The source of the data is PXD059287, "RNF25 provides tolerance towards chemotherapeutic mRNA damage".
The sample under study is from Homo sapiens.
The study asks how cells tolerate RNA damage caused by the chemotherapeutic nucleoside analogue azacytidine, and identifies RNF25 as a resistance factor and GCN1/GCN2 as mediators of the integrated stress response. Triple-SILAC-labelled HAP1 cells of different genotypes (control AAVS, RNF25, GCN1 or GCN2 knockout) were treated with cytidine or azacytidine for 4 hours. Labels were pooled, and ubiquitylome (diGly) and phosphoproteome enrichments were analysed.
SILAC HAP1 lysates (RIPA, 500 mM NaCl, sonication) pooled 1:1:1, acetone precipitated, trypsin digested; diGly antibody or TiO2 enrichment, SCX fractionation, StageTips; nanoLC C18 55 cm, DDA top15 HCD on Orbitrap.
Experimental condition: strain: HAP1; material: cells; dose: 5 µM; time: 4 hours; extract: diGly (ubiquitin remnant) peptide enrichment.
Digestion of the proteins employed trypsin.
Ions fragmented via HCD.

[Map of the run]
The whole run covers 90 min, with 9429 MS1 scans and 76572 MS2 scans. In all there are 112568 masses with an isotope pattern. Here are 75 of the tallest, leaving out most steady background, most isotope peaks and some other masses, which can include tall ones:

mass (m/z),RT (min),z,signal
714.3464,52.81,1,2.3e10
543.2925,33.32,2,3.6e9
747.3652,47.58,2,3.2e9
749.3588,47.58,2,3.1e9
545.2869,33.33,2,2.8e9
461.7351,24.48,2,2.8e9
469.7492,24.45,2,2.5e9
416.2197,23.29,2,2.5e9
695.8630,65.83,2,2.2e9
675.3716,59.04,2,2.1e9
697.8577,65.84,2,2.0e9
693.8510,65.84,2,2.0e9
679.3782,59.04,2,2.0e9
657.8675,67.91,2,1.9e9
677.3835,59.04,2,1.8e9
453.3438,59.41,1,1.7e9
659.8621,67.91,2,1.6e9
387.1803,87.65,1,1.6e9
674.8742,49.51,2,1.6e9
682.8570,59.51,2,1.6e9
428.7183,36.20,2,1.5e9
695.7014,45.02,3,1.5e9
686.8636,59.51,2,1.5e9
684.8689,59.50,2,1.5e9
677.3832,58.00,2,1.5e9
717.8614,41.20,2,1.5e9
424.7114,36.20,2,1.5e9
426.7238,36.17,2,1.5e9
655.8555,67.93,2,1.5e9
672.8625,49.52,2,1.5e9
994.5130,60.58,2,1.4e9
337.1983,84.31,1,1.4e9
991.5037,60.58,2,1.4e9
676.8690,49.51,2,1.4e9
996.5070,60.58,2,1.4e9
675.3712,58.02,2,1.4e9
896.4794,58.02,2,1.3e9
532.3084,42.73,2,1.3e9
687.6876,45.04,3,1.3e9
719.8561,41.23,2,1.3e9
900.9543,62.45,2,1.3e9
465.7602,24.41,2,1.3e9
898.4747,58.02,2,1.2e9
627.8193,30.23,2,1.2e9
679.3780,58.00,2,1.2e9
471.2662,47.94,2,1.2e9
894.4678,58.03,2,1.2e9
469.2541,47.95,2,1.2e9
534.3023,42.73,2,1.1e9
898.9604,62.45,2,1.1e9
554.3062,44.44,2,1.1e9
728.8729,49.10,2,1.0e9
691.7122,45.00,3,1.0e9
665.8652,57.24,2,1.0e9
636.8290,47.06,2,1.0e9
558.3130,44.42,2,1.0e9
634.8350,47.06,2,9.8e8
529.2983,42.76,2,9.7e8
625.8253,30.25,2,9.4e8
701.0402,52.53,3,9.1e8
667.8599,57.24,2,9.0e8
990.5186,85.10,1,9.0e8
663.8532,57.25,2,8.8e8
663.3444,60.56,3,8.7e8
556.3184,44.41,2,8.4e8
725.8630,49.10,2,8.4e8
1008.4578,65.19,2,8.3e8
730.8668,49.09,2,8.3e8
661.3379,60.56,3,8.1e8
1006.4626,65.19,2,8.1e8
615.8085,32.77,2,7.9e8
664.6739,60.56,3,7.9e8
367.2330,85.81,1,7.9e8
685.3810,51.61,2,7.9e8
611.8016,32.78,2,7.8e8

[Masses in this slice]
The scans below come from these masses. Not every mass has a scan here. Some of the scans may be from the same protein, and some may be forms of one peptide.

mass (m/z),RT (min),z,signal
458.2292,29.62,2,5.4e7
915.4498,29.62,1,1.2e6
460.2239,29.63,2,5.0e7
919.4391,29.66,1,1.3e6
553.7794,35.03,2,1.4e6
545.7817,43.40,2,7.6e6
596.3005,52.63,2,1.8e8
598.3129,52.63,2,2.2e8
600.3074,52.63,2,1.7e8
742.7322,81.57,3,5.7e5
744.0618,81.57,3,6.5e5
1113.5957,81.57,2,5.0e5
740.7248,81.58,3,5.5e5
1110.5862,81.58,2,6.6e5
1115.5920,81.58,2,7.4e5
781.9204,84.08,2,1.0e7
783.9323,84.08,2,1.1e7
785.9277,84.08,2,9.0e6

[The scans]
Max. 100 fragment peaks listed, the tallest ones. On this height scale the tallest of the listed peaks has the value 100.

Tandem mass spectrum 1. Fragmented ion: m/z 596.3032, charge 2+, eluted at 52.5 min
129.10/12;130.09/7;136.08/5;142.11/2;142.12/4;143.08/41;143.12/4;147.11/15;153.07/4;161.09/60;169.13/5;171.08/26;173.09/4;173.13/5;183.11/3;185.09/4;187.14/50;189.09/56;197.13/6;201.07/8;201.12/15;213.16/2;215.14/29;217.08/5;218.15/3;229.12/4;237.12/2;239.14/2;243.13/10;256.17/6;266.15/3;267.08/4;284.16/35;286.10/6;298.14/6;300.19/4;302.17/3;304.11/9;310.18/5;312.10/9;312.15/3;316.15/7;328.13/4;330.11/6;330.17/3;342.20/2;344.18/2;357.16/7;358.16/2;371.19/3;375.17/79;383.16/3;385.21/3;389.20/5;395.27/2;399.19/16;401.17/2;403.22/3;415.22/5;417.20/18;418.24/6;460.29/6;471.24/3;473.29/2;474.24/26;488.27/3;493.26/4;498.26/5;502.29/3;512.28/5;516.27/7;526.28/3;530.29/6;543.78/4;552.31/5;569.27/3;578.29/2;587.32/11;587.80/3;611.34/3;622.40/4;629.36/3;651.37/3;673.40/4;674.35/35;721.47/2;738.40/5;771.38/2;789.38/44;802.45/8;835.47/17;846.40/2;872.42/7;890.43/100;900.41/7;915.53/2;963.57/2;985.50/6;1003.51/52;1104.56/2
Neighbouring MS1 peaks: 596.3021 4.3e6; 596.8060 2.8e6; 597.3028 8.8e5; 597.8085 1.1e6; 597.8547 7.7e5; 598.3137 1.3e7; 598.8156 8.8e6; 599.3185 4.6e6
Proposed peptide: STLTDSLVC[+125.0477]K
Confidence: good, 90%
Alternative assignments: none
Fragment matches:
y1 147.11
y2 375.17
y3 474.24
y4 587.32
y5 674.35
y6 789.38
y7 890.43
y8 1003.51
y9 1104.56
b2 189.09
b3 302.17
b4 403.22
y1-H2O 129.10
y1-NH3 130.09
y2-H2O 357.16
y6-H2O 771.38
y7-H2O 872.42
y8-H2O 985.50
y8-H2O²⁺ 493.26
y9-H2O²⁺ 543.78
b2-H2O 171.08
b3-H2O 284.16
b4-H2O 385.21
a2 161.09
internal SL-CO 173.13
internal SL-H2O 183.11
internal TL-CO 187.14
internal TL-H2O 197.13
internal SL 201.12
internal LV 213.16
internal TL 215.14
internal TD 217.08
internal TDS-H2O 286.10
internal DSL-H2O 298.14
internal SLV 300.19
internal TDS 304.11
internal LTD-H2O 312.15
internal DSL 316.15
internal VC[+125.0477] 328.13
internal LTD 330.17
internal DSLV 415.22
internal LTDS 417.20

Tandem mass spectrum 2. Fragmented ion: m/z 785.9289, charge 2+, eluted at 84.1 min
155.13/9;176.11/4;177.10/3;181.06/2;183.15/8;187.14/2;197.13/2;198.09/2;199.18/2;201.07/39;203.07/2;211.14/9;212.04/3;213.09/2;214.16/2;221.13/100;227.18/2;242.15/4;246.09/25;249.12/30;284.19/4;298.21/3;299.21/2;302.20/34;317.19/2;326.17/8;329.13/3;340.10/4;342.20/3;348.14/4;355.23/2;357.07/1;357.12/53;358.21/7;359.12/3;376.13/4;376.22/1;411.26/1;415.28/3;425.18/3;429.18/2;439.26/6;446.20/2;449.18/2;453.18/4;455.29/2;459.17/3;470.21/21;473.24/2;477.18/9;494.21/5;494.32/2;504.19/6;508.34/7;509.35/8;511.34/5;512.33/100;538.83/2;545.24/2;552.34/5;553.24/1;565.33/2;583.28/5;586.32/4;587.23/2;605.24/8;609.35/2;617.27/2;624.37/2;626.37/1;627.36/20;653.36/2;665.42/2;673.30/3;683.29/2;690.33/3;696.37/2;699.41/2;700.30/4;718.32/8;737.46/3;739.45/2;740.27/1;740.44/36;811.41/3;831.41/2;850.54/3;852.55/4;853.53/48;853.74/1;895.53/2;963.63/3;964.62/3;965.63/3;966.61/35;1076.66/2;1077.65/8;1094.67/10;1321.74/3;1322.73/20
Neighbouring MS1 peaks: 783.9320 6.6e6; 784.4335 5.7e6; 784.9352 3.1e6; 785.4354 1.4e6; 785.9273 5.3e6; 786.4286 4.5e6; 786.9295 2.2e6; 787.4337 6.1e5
Proposed peptide: TFC[+125.0477]QLILDPIFK[+8.0142]
Confidence: good, 90%
Alternative assignments: none
Fragment matches:
y1 155.13
y2 302.20
y3 415.28
y4 512.33
y5 627.36
y6 740.44
y7 853.53
y8 966.61
y9 1094.67
y10 1322.73
b2 249.12
b3 477.18
b4 605.24
b5 718.32
b6 831.41
y2-H2O 284.19
y5-H2O 609.35
y9-H2O 1076.66
y9-NH3 1077.65
y9-H2O²⁺ 538.83
y10-NH3²⁺ 653.36
b3-H2O 459.17
b4-H2O 587.23
a2 221.13
a3 449.18
a5 690.33
internal PI-CO 183.15
internal LI-CO 199.18
internal PI 211.14
internal DP 213.09
internal QL-CO 214.16
internal LI 227.18
internal QL 242.15
internal LDP 326.17
internal ILD 342.20
internal FC[+125.0477]-CO 348.14
internal QLI 355.23
internal C[+125.0477]Q 357.12
internal PIF 358.21
internal FC[+125.0477] 376.13
internal ILDP 439.26
internal LILD 455.29
internal C[+125.0477]QL 470.21
internal DPIF 473.24
internal FC[+125.0477]Q 504.19

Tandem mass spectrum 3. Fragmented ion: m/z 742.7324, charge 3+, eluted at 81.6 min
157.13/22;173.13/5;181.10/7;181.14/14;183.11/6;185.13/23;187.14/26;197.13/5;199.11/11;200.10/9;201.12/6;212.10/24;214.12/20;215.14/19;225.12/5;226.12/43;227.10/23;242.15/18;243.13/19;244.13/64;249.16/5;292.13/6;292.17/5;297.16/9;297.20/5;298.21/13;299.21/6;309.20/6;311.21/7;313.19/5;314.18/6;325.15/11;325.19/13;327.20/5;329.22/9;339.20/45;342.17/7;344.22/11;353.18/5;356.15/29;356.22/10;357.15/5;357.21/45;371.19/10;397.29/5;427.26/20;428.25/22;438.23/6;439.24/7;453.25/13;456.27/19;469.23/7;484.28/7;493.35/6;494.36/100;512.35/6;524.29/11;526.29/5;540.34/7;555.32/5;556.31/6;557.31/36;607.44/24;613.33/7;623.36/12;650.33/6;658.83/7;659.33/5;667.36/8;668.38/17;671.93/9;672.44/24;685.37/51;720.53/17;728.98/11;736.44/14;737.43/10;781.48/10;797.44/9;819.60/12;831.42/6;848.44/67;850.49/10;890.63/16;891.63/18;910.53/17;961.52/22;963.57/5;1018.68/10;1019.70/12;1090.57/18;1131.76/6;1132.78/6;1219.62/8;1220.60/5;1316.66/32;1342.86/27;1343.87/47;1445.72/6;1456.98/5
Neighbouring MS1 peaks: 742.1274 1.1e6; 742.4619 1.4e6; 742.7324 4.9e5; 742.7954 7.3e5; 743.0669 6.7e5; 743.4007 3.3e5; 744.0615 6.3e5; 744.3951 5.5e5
Proposed peptide: ALLELQLEPEELYQTFQR[+6.0201]
Confidence: firm, 99%
Alternative assignments: none
Fragment matches:
y1 181.14
y2 309.20
y3 456.27
y4 557.31
y5 685.37
y6 848.44
y7 961.52
y8 1090.57
y9 1219.62
y10 1316.66
y10²⁺ 658.83
y11 1445.72
b2 185.13
b3 298.21
b4 427.26
b5 540.34
b7 781.48
b8 910.53
y2-NH3 292.17
y3-NH3 439.24
y5-H2O 667.36
y6-NH3 831.42
y10-NH3²⁺ 650.33
a2 157.13
a5 512.35
internal ELQ-H2O 353.18
internal EPE 356.15
internal LLE 356.22
internal ELQ 371.19
internal LEPE 469.23
internal LELQ 484.28

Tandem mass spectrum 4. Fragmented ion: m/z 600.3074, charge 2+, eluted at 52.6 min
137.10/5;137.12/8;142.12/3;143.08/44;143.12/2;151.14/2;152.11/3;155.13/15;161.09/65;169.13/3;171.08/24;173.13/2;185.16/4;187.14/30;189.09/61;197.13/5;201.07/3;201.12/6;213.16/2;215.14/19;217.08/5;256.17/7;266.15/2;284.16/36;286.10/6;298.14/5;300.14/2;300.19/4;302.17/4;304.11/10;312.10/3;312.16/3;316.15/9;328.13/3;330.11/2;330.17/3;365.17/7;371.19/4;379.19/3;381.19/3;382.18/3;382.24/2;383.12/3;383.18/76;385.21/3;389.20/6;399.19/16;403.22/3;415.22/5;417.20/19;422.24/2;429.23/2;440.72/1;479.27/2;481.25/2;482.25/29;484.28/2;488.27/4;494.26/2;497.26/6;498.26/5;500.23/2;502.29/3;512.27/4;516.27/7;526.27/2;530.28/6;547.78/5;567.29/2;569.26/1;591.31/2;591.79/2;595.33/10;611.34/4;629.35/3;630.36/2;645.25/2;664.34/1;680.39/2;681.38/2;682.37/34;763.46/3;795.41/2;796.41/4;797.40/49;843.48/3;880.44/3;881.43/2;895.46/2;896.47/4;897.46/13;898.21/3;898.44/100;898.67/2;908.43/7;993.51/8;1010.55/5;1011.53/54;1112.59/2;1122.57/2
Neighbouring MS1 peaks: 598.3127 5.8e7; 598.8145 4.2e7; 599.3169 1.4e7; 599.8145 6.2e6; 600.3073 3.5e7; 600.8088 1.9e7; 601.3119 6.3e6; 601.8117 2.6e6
Against scan 1, this peptide measures about 8.01 Da heavier. The peaks in common include that scan's b2, b3 and b4. Shifted by that mass: that scan's y1 to 155.13, y2 to 383.18, y3 to 482.25, y4 to 595.33, y5 to 682.37.
Proposed peptide: STLTDSLVC[+125.0477]K[+8.0142]
Confidence: good, 90%
Alternative assignments: none
Fragment matches:
y1 155.13
y2 383.18
y3 482.25
y4 595.33
y5 682.37
y6 797.40
y7 898.44
y8 1011.53
b2 189.09
b3 302.17
b4 403.22
y1-H2O 137.12
y2-H2O 365.17
y7-H2O²⁺ 440.72
y8-H2O 993.51
y8-H2O²⁺ 497.26
y9-H2O²⁺ 547.78
b2-H2O 171.08
b3-H2O 284.16
b4-H2O 385.21
b5-H2O 500.23
a2 161.09
precursor-H2O²⁺ 591.31
precursor-NH3²⁺ 591.79
internal SL-CO 173.13
internal LV-CO 185.16
internal TL-CO 187.14
internal TL-H2O 197.13
internal SL 201.12
internal LV 213.16
internal TL 215.14
internal TD 217.08
internal TDS-H2O 286.10
internal DSL-H2O 298.14
internal SLV 300.19
internal TDS 304.11
internal LTD-H2O 312.16
internal DSL 316.15
internal VC[+125.0477] 328.13
internal LTD 330.17
internal DSLV 415.22
internal LTDS 417.20

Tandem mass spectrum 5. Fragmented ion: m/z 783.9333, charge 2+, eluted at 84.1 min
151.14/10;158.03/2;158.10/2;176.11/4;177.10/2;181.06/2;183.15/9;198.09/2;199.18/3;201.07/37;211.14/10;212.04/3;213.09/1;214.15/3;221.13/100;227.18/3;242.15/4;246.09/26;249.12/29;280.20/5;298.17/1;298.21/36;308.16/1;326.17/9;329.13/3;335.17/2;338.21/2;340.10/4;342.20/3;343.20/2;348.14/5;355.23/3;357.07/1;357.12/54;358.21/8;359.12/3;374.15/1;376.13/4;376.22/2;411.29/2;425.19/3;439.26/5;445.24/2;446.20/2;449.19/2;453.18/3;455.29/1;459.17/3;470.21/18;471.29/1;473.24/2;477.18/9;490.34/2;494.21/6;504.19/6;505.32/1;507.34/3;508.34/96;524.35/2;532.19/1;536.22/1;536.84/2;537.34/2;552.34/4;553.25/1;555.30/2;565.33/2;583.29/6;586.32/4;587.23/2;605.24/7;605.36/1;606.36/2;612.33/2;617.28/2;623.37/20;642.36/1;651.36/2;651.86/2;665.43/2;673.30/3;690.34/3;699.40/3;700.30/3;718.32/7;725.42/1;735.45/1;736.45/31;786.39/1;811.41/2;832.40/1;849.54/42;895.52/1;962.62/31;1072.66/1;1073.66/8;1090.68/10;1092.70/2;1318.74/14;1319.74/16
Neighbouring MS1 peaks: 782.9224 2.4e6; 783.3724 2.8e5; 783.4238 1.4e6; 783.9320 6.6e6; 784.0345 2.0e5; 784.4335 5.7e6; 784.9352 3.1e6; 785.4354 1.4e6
Compared with scan 2, this peptide measures about 3.99 Da lighter. The peaks in common include scan 2's b2, b3, b4 and b5. Shifted by that mass: that scan's y1 to 151.14, y2 to 298.21, y3 to 411.29, y4 to 508.34, y5 to 623.37.
Proposed peptide: TFC[+125.0477]QLILDPIFK[+4.0251]
Confidence: good, 90%
Alternative assignments: none
Fragment matches:
y1 151.14
y2 298.21
y3 411.29
y4 508.34
y5 623.37
y6 736.45
y7 849.54
y8 962.62
y9 1090.68
y10 1318.74
b2 249.12
b3 477.18
b4 605.24
b5 718.32
y2-H2O 280.20
y5-H2O 605.36
y9-H2O 1072.66
y9-NH3 1073.66
y9-H2O²⁺ 536.84
y9-NH3²⁺ 537.34
y10-NH3²⁺ 651.36
b3-H2O 459.17
b4-H2O 587.23
a2 221.13
a3 449.19
internal PI-CO 183.15
internal LI-CO 199.18
internal PI 211.14
internal DP 213.09
internal QL-CO 214.15
internal LI 227.18
internal QL 242.15
internal LDP 326.17
internal C[+125.0477]Q-CO 329.13
internal ILD 342.20
internal FC[+125.0477]-CO 348.14
internal QLI 355.23
internal C[+125.0477]Q 357.12
internal PIF 358.21
internal FC[+125.0477] 376.13
internal ILDP 439.26
internal LILD 455.29
internal C[+125.0477]QL 470.21
internal DPIF 473.24
internal FC[+125.0477]Q 504.19
internal FC[+125.0477]QL 617.28
y10 13C 1319.74

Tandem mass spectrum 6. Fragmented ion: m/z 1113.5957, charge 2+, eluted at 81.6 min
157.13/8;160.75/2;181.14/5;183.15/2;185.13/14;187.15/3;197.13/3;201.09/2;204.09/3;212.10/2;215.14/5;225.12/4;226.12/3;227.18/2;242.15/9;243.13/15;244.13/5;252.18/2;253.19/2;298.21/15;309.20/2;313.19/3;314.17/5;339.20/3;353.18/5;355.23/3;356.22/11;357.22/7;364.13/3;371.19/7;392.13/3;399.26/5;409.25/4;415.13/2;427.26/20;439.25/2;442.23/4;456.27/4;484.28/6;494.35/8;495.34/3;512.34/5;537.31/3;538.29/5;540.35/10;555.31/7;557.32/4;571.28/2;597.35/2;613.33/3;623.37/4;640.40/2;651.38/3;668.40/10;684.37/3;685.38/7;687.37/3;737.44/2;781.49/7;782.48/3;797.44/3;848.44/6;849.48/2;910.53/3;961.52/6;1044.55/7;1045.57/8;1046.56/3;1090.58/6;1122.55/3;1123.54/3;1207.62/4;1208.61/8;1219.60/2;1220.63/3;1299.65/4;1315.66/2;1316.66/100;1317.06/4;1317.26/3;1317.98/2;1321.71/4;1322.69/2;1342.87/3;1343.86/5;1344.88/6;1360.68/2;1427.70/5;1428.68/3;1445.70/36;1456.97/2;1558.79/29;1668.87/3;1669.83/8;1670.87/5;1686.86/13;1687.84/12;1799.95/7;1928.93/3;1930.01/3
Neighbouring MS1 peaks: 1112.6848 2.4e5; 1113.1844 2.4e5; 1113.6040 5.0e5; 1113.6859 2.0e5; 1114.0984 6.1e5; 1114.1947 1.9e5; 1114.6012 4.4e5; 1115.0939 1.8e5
The same neutral mass as scan 3, at another charge and at about the same time. Shared peaks include scan 3's y4, y5, y6, y7, y8, y9, y10 and y11.
Proposed peptide: ALLELQLEPEELYQTFQR[+6.0201]
Confidence: firm, 99%
Alternative assignments: none
Fragment matches:
y1 181.14
y2 309.20
y3 456.27
y4 557.32
y5 685.38
y6 848.44
y7 961.52
y8 1090.58
y9 1219.60
y10 1316.66
y11 1445.70
y12 1558.79
y13 1686.86
y14 1799.95
b2 185.13
b3 298.21
b4 427.26
b5 540.35
b6 668.40
b7 781.49
b8 910.53
y10-NH3 1299.65
y11-H2O 1427.70
y11-NH3 1428.68
y13-NH3 1669.83
b4-H2O 409.25
b6-NH3 651.38
a2 157.13
a4 399.26
a5 512.34
a6 640.40
internal LE-CO 215.14
internal LE-H2O 225.12
internal LL 227.18
internal LQ 242.15
internal LE 243.13
internal ELQ-H2O 353.18
internal LQL 355.23
internal LLE 356.22
internal ELQ 371.19
internal LELQ 484.28

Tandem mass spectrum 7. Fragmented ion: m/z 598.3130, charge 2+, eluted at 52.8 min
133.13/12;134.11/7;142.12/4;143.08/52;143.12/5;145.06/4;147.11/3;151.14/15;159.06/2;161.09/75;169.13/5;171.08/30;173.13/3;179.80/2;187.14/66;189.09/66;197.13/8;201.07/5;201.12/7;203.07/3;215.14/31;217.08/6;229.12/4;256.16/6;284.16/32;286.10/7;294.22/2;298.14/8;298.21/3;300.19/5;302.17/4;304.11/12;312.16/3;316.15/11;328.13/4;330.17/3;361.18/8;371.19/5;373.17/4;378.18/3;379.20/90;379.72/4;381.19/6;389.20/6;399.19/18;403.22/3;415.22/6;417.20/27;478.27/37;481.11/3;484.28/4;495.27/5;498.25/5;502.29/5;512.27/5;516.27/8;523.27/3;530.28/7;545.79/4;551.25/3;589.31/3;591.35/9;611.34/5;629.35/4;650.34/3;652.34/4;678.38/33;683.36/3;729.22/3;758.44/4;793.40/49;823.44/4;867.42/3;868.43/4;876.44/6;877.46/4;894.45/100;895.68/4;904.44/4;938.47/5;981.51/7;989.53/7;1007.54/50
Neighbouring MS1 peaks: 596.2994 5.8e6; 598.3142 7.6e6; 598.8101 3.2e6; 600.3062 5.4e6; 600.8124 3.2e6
Relative to scan 1, this peptide measures about 4.02 Da heavier. The peaks in common include scan 1's b2, b3 and b4. Shifted by that mass: that scan's y1 to 151.14, y2 to 379.20, y3 to 478.27, y4 to 591.35, y5 to 678.38.
Proposed peptide: STLTDSLVC[+125.0477]K[+4.0251]
Confidence: good, 90%
Alternative assignments: none
Fragment matches:
y1 151.14
y2 379.20
y3 478.27
y4 591.35
y5 678.38
y6 793.40
y7 894.45
y8 1007.54
b2 189.09
b3 302.17
b4 403.22
y1-H2O 133.13
y1-NH3 134.11
y2-H2O 361.18
y7-H2O 876.44
y8-H2O 989.53
y8-H2O²⁺ 495.27
y9-H2O²⁺ 545.79
b2-H2O 171.08
b3-H2O 284.16
a2 161.09
precursor-H2O²⁺ 589.31
internal SL-CO 173.13
internal TL-CO 187.14
internal TL-H2O 197.13
internal SL 201.12
internal DS 203.07
internal TL 215.14
internal TD 217.08
internal TDS-H2O 286.10
internal DSL-H2O 298.14
internal SLV 300.19
internal TDS 304.11
internal LTD-H2O 312.16
internal DSL 316.15
internal VC[+125.0477] 328.13
internal LTD 330.17
internal DSLV 415.22
internal LTDS 417.20

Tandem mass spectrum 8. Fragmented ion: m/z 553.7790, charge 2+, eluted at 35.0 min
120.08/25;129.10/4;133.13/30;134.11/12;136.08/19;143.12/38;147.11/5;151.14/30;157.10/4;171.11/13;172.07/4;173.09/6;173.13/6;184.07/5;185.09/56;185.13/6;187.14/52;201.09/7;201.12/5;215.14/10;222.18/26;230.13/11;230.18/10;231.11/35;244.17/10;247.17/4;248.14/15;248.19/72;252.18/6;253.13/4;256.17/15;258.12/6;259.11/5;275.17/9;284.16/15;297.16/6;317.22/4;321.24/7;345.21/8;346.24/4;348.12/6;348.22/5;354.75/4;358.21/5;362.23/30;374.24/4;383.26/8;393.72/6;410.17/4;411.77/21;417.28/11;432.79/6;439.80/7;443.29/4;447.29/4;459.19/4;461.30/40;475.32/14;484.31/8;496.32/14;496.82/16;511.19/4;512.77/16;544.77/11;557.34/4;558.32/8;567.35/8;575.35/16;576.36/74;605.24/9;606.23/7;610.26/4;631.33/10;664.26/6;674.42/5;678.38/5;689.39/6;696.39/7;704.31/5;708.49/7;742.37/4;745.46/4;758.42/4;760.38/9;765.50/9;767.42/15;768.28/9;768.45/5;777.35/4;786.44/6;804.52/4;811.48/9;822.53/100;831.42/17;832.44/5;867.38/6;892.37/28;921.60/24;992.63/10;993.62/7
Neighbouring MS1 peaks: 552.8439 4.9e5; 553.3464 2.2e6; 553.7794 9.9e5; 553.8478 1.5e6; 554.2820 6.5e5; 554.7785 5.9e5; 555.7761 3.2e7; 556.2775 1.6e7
Proposed peptide: QFAEM[+15.9949]YVAK[+4.0251]
Confidence: good, 95%
Alternative assignments: none
Fragment matches:
y1 151.14
y2 222.18
y3 321.24
y4 484.31
y6 760.38
y7 831.42
y1-H2O 133.13
y1-NH3 134.11
y5-CH4SO 567.35
y6-CH4SO 696.39
y6-H2O 742.37
y7-CH4SO 767.42
b2-H2O 258.12
b2-NH3 259.11
b4-NH3 459.19
b5-H2O 605.24
b7-H2O 867.38
a2 248.14
imm F 120.08
imm Y 136.08

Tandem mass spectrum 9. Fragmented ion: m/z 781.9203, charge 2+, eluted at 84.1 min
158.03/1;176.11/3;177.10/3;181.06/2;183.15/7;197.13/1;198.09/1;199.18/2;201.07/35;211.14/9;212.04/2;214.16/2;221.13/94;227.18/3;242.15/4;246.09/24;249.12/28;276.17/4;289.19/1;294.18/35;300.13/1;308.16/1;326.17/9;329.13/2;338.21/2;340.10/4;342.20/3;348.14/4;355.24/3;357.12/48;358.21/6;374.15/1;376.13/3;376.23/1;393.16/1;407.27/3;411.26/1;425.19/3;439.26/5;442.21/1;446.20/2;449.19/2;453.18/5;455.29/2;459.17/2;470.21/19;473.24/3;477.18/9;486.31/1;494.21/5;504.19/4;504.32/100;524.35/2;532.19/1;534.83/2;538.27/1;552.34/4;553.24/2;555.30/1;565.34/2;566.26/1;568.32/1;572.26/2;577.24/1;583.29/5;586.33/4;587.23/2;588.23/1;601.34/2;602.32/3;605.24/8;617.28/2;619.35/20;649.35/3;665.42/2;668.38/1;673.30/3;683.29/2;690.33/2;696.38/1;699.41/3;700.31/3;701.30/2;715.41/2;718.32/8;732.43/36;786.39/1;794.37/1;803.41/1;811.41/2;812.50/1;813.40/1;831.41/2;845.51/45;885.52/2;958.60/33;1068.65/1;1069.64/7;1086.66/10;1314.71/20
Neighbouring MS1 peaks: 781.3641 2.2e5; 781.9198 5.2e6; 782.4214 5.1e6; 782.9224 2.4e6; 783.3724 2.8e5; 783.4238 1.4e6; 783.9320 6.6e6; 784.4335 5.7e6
Against scan 5, this peptide measures about 4.03 Da lighter. Shared peaks include that scan's b2, b3, b4 and b5. Shifted by that mass: scan 5's y2 to 294.18, y3 to 407.27, y4 to 504.32, y5 to 619.35, y6 to 732.43.
Proposed peptide: TFC[+125.0477]QLILDPIFK
Confidence: good, 90%
Alternative assignments: none
Fragment matches:
y2 294.18
y3 407.27
y4 504.32
y5 619.35
y6 732.43
y7 845.51
y8 958.60
y9 1086.66
y10 1314.71
b2 249.12
b3 477.18
b4 605.24
b5 718.32
b6 831.41
y2-H2O 276.17
y4-H2O 486.31
y5-H2O 601.34
y5-NH3 602.32
y6-NH3 715.41
y9-H2O 1068.65
y9-NH3 1069.64
y9-H2O²⁺ 534.83
y10-NH3²⁺ 649.35
b3-H2O 459.17
b4-H2O 587.23
b5-H2O 700.31
b5-NH3 701.30
b6-H2O 813.40
a2 221.13
a3 449.19
a4 577.24
a5 690.33
internal PI-CO 183.15
internal LI-CO 199.18
internal PI 211.14
internal QL-CO 214.16
internal LI 227.18
internal QL 242.15
internal LDP 326.17
internal C[+125.0477]Q-CO 329.13
internal ILD 342.20
internal FC[+125.0477]-CO 348.14
internal QLI 355.24
internal C[+125.0477]Q 357.12
internal PIF 358.21
internal FC[+125.0477] 376.13
internal ILDP 439.26
internal C[+125.0477]QL 470.21
internal DPIF 473.24
internal FC[+125.0477]Q 504.19

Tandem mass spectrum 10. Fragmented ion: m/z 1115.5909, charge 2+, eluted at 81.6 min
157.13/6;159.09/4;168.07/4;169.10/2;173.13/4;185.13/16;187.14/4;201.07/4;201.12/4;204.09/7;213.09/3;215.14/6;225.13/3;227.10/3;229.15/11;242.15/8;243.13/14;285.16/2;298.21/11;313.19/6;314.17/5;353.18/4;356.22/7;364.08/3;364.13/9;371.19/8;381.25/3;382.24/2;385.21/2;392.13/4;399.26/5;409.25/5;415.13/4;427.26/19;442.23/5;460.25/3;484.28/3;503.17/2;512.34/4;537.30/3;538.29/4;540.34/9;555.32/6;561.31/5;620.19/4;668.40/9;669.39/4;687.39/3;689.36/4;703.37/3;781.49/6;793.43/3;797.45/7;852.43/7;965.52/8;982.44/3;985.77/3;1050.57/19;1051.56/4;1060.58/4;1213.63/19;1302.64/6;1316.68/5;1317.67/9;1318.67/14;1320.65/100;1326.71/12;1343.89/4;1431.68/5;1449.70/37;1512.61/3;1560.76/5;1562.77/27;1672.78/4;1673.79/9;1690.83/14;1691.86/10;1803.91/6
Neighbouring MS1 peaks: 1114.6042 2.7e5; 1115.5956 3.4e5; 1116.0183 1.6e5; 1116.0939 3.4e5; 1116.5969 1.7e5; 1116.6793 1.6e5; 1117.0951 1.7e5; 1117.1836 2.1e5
Relative to scan 6, the neutral mass is about 3.99 Da heavier. The peaks in common include that scan's b2, b3, b4, b5, b6 and b7. Moved by the same mass: that scan's y2 to 313.19, y3 to 460.25, y4 to 561.31, y5 to 689.36, y6 to 852.43.
Proposed peptide: ALLELQLEPEELYQTFQR[+10.0083]
Confidence: firm, 99%
Alternative assignments: none
Fragment matches:
y2 313.19
y3 460.25
y4 561.31
y5 689.36
y6 852.43
y7 965.52
y10 1320.65
y11 1449.70
y12 1562.77
y13 1690.83
y14 1803.91
b2 185.13
b3 298.21
b4 427.26
b5 540.34
b6 668.40
b7 781.49
y10-H2O 1302.64
y11-H2O 1431.68
y13-NH3 1673.79
b4-H2O 409.25
a2 157.13
a4 399.26
a5 512.34
internal LE-CO 215.14
internal LE-H2O 225.13
internal EP 227.10
internal LQ 242.15
internal LE 243.13
internal ELQ-H2O 353.18
internal LLE 356.22
internal ELQ 371.19
internal LELQ 484.28

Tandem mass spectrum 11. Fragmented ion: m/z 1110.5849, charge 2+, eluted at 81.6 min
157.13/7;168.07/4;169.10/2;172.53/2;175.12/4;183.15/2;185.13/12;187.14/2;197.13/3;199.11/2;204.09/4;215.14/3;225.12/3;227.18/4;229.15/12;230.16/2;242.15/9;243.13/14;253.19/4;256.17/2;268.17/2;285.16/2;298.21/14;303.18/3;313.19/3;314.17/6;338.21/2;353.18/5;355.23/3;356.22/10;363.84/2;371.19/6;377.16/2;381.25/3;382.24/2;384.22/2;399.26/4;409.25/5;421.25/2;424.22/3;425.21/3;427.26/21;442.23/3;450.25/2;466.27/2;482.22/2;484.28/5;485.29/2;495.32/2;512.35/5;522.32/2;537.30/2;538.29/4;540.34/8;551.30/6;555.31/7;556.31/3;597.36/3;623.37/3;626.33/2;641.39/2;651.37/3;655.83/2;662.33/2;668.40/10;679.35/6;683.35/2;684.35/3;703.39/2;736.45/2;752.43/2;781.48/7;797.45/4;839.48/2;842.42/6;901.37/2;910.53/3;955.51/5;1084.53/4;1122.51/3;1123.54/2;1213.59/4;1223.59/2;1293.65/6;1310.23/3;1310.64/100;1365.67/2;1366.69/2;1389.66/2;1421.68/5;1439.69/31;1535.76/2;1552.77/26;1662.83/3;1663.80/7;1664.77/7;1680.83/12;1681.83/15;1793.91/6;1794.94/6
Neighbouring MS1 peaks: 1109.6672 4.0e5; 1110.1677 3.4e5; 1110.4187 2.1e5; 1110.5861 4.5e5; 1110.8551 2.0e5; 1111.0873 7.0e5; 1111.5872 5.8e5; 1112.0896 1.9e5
Relative to scan 3, this peptide measures about 6.02 Da lighter. Recurring here: scan 3's b2, b3, b4, b5, b7 and b8. Shifted by that mass: scan 3's y1 to 175.12, y2 to 303.18, y3 to 450.25, y4 to 551.30, y5 to 679.35.
Proposed peptide: ALLELQLEPEELYQTFQR
Confidence: firm, 99%
Alternative assignments: none
Fragment matches:
y1 175.12
y2 303.18
y3 450.25
y4 551.30
y5 679.35
y6 842.42
y7 955.51
y8 1084.53
y9 1213.59
y10 1310.64
y11 1439.69
y12 1552.77
y13 1680.83
y14 1793.91
b2 185.13
b3 298.21
b4 427.26
b5 540.34
b6 668.40
b7 781.48
b8 910.53
y5-NH3 662.33
y11-H2O 1421.68
y13-H2O 1662.83
y13-NH3 1663.80
b4-H2O 409.25
b5-H2O 522.32
b6-NH3 651.37
a2 157.13
a4 399.26
a5 512.35
internal LE-CO 215.14
internal LE-H2O 225.12
internal LL 227.18
internal LQ 242.15
internal LE 243.13
internal LLE-H2O 338.21
internal ELQ-H2O 353.18
internal LQL 355.23
internal LLE 356.22
internal ELQ 371.19
internal LELQ 484.28
y13 13C 1681.83

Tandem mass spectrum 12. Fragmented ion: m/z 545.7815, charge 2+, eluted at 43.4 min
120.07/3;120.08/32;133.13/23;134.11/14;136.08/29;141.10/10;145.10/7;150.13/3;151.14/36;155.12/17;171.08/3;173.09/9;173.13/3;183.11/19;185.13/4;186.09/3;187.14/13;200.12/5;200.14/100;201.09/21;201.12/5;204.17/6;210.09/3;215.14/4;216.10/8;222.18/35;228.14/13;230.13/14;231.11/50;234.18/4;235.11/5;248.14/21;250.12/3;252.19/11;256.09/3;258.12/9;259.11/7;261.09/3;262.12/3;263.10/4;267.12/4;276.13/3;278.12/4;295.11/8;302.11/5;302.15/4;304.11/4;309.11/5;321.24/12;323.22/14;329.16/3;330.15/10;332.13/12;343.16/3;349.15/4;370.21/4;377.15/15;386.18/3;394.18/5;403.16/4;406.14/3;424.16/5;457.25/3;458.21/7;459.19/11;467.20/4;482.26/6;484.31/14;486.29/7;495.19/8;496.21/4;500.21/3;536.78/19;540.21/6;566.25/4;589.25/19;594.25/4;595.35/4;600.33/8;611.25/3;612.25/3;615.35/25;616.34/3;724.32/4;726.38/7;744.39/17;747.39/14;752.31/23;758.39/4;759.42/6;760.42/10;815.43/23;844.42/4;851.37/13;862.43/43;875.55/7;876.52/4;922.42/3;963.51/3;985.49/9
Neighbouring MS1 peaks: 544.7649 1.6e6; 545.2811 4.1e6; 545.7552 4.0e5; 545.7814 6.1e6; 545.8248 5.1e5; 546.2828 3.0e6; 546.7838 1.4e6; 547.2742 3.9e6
Against scan 8, this peptide measures about 15.99 Da lighter. Recurring here: scan 8's y1, y2, y3 and y4. Moved by the same mass: scan 8's y6 to 744.39, y7 to 815.43.
Proposed peptide: QFAEMYVAK[+4.0251]
Confidence: firm, 99%
Alternative assignments: none
Fragment matches:
y1 151.14
y2 222.18
y3 321.24
y4 484.31
y5 615.35
y6 744.39
y7 815.43
b2 276.13
y1-H2O 133.13
y1-NH3 134.11
y2-H2O 204.17
y6-H2O 726.38
b2-H2O 258.12
b2-NH3 259.11
b3-H2O 329.16
b3-NH3 330.15
b4-H2O 458.21
b4-NH3 459.19
b5-H2O 589.25
b6-H2O 752.31
b7-H2O 851.37
b8-H2O 922.42
a2 248.14
precursor-H2O²⁺ 536.78
internal AEM 332.13
internal MYV 394.18
internal EMY-H2O 406.14
internal EMY 424.16
internal AEMY 495.19
imm F 120.08
imm Y 136.08

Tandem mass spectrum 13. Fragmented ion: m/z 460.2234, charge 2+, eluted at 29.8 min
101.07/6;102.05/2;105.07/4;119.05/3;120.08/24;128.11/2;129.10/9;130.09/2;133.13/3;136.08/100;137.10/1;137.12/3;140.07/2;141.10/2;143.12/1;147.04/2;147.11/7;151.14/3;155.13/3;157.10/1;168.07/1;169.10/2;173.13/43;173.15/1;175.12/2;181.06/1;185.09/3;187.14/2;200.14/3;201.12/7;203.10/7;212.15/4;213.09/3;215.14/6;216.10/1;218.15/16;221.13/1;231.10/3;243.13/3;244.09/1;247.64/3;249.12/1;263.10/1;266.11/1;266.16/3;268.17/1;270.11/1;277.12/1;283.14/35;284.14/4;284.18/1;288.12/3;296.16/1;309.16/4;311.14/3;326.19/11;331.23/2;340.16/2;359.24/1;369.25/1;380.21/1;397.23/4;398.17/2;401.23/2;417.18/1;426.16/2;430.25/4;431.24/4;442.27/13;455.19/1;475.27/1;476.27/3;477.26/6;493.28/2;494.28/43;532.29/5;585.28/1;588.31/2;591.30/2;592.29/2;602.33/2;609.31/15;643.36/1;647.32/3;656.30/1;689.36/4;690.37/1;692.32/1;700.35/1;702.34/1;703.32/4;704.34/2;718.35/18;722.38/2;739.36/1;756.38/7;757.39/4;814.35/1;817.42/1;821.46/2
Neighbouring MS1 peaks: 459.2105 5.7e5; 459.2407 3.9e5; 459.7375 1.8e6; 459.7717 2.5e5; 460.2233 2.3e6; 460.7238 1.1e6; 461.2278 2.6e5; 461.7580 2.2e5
Proposed peptide: YFDPANGK[+8.0142]
Confidence: firm, 99%
Alternative assignments: none
Fragment matches:
y1 155.13
y2 212.15
y3 326.19
y4 397.23
y5 494.28
y5²⁺ 247.64
y6 609.31
y7 756.38
b2 311.14
b3 426.16
y1-H2O 137.12
y3-NH3 309.16
y4-NH3 380.21
y5-NH3 477.26
y6-H2O 591.30
y6-NH3 592.29
y7-NH3 739.36
a2 283.14
a3 398.17
internal PA-CO 141.10
internal PA 169.10
internal DP-CO 185.09
internal DP 213.09
internal FD 263.10
internal PANG 340.16
imm F 120.08
imm Y 136.08

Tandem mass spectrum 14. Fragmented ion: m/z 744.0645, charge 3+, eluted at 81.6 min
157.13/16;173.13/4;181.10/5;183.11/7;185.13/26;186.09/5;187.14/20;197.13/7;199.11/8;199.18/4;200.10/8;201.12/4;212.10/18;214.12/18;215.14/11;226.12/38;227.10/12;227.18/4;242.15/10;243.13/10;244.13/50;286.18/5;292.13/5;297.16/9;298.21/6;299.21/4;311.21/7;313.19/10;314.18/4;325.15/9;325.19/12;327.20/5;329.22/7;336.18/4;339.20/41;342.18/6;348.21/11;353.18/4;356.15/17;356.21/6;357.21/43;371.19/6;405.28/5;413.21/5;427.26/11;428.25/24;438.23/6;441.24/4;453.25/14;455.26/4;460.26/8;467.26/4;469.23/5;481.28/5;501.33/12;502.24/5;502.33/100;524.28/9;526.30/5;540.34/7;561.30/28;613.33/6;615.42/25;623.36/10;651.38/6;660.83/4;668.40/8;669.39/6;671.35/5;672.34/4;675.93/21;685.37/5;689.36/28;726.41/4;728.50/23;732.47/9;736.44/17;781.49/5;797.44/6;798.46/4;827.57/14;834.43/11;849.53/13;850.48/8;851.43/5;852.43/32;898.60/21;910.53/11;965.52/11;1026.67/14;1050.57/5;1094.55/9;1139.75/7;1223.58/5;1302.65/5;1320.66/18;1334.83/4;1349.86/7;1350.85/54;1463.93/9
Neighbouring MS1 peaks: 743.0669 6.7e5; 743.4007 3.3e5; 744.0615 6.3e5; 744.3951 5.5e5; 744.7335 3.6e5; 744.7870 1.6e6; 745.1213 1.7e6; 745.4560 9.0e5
Same neutral mass as scan 10, at another charge and at about the same time. The peaks in common include scan 10's b7, y2, y3, y4, y5, y6, y7 and y10.
Proposed peptide: ALLELQLEPEELYQTFQR[+10.0083]
Confidence: firm, 99%
Alternative assignments: none
Fragment matches:
y2 313.19
y3 460.26
y4 561.30
y5 689.36
y6 852.43
y7 965.52
y8 1094.55
y9 1223.58
y10 1320.66
y10²⁺ 660.83
b2 185.13
b3 298.21
b4 427.26
b5 540.34
b6 668.40
b7 781.49
b8 910.53
y5-H2O 671.35
y5-NH3 672.34
y5-H2O²⁺ 336.18
y6-H2O 834.43
y10-H2O 1302.65
b6-NH3 651.38
a2 157.13
internal ELQ-H2O 353.18
internal EPE 356.15
internal ELQ 371.19
internal LEPE 469.23

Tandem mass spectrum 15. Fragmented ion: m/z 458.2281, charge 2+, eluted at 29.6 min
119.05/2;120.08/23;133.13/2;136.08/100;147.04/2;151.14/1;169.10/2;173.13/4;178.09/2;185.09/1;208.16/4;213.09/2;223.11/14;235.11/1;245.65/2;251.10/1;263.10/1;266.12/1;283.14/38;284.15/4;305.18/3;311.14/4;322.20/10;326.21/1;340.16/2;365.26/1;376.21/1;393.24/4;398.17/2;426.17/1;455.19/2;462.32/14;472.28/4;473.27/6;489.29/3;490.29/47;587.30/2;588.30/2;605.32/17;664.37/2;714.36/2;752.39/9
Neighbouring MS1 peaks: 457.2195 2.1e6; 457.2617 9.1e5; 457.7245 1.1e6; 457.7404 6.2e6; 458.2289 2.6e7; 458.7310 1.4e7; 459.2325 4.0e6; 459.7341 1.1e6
Against scan 13, the neutral mass is about 3.99 Da lighter. Recurring here: that scan's b2 and b3. Moved by the same mass: scan 13's y1 to 151.14, y2 to 208.16, y3 to 322.20, y4 to 393.24, y5 to 490.29.
Proposed peptide: YFDPANGK[+4.0251]
Confidence: firm, 99%
Alternative assignments: none
Fragment matches:
y1 151.14
y2 208.16
y3 322.20
y4 393.24
y5 490.29
y5²⁺ 245.65
y6 605.32
y7 752.39
b2 311.14
b3 426.17
y1-H2O 133.13
y3-NH3 305.18
y4-NH3 376.21
y5-NH3 473.27
y6-H2O 587.30
y6-NH3 588.30
a2 283.14
a3 398.17
internal PA 169.10
internal DP-CO 185.09
internal DP 213.09
internal FD-CO 235.11
internal FD 263.10
internal PANG 340.16
imm F 120.08
imm Y 136.08

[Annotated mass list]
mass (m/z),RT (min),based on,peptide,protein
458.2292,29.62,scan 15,YFDPANGK[+4.0251],EEF2
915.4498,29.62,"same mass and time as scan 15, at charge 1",YFDPANGK[+4.0251],EEF2
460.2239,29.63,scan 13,YFDPANGK[+8.0142],EEF2
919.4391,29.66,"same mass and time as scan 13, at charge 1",YFDPANGK[+8.0142],EEF2
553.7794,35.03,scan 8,QFAEM[+15.9949]YVAK[+4.0251],EEF2
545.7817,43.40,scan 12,QFAEMYVAK[+4.0251],EEF2
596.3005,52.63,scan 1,STLTDSLVC[+125.0477]K,EEF2
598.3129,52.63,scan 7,STLTDSLVC[+125.0477]K[+4.0251],EEF2
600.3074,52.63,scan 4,STLTDSLVC[+125.0477]K[+8.0142],EEF2
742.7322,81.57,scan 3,ALLELQLEPEELYQTFQR[+6.0201],EEF2
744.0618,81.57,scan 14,ALLELQLEPEELYQTFQR[+10.0083],EEF2
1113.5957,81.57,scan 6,ALLELQLEPEELYQTFQR[+6.0201],EEF2
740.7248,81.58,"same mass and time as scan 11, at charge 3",ALLELQLEPEELYQTFQR,EEF2
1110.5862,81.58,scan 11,ALLELQLEPEELYQTFQR,EEF2
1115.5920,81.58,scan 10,ALLELQLEPEELYQTFQR[+10.0083],EEF2
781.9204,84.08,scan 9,TFC[+125.0477]QLILDPIFK,EEF2
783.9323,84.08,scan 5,TFC[+125.0477]QLILDPIFK[+4.0251],EEF2
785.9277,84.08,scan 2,TFC[+125.0477]QLILDPIFK[+8.0142],EEF2

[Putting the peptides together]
- Scans 1, 2, 3, 4, 5, 6, 7, 8, 9, 10, 11, 12, 13, 14 and 15: 5 peptides of Elongation factor 2 (EEF2, P13639). These scans cover residues 33-42, 163-180, 227-235, 265-272 and 288-299 of its 858 residues.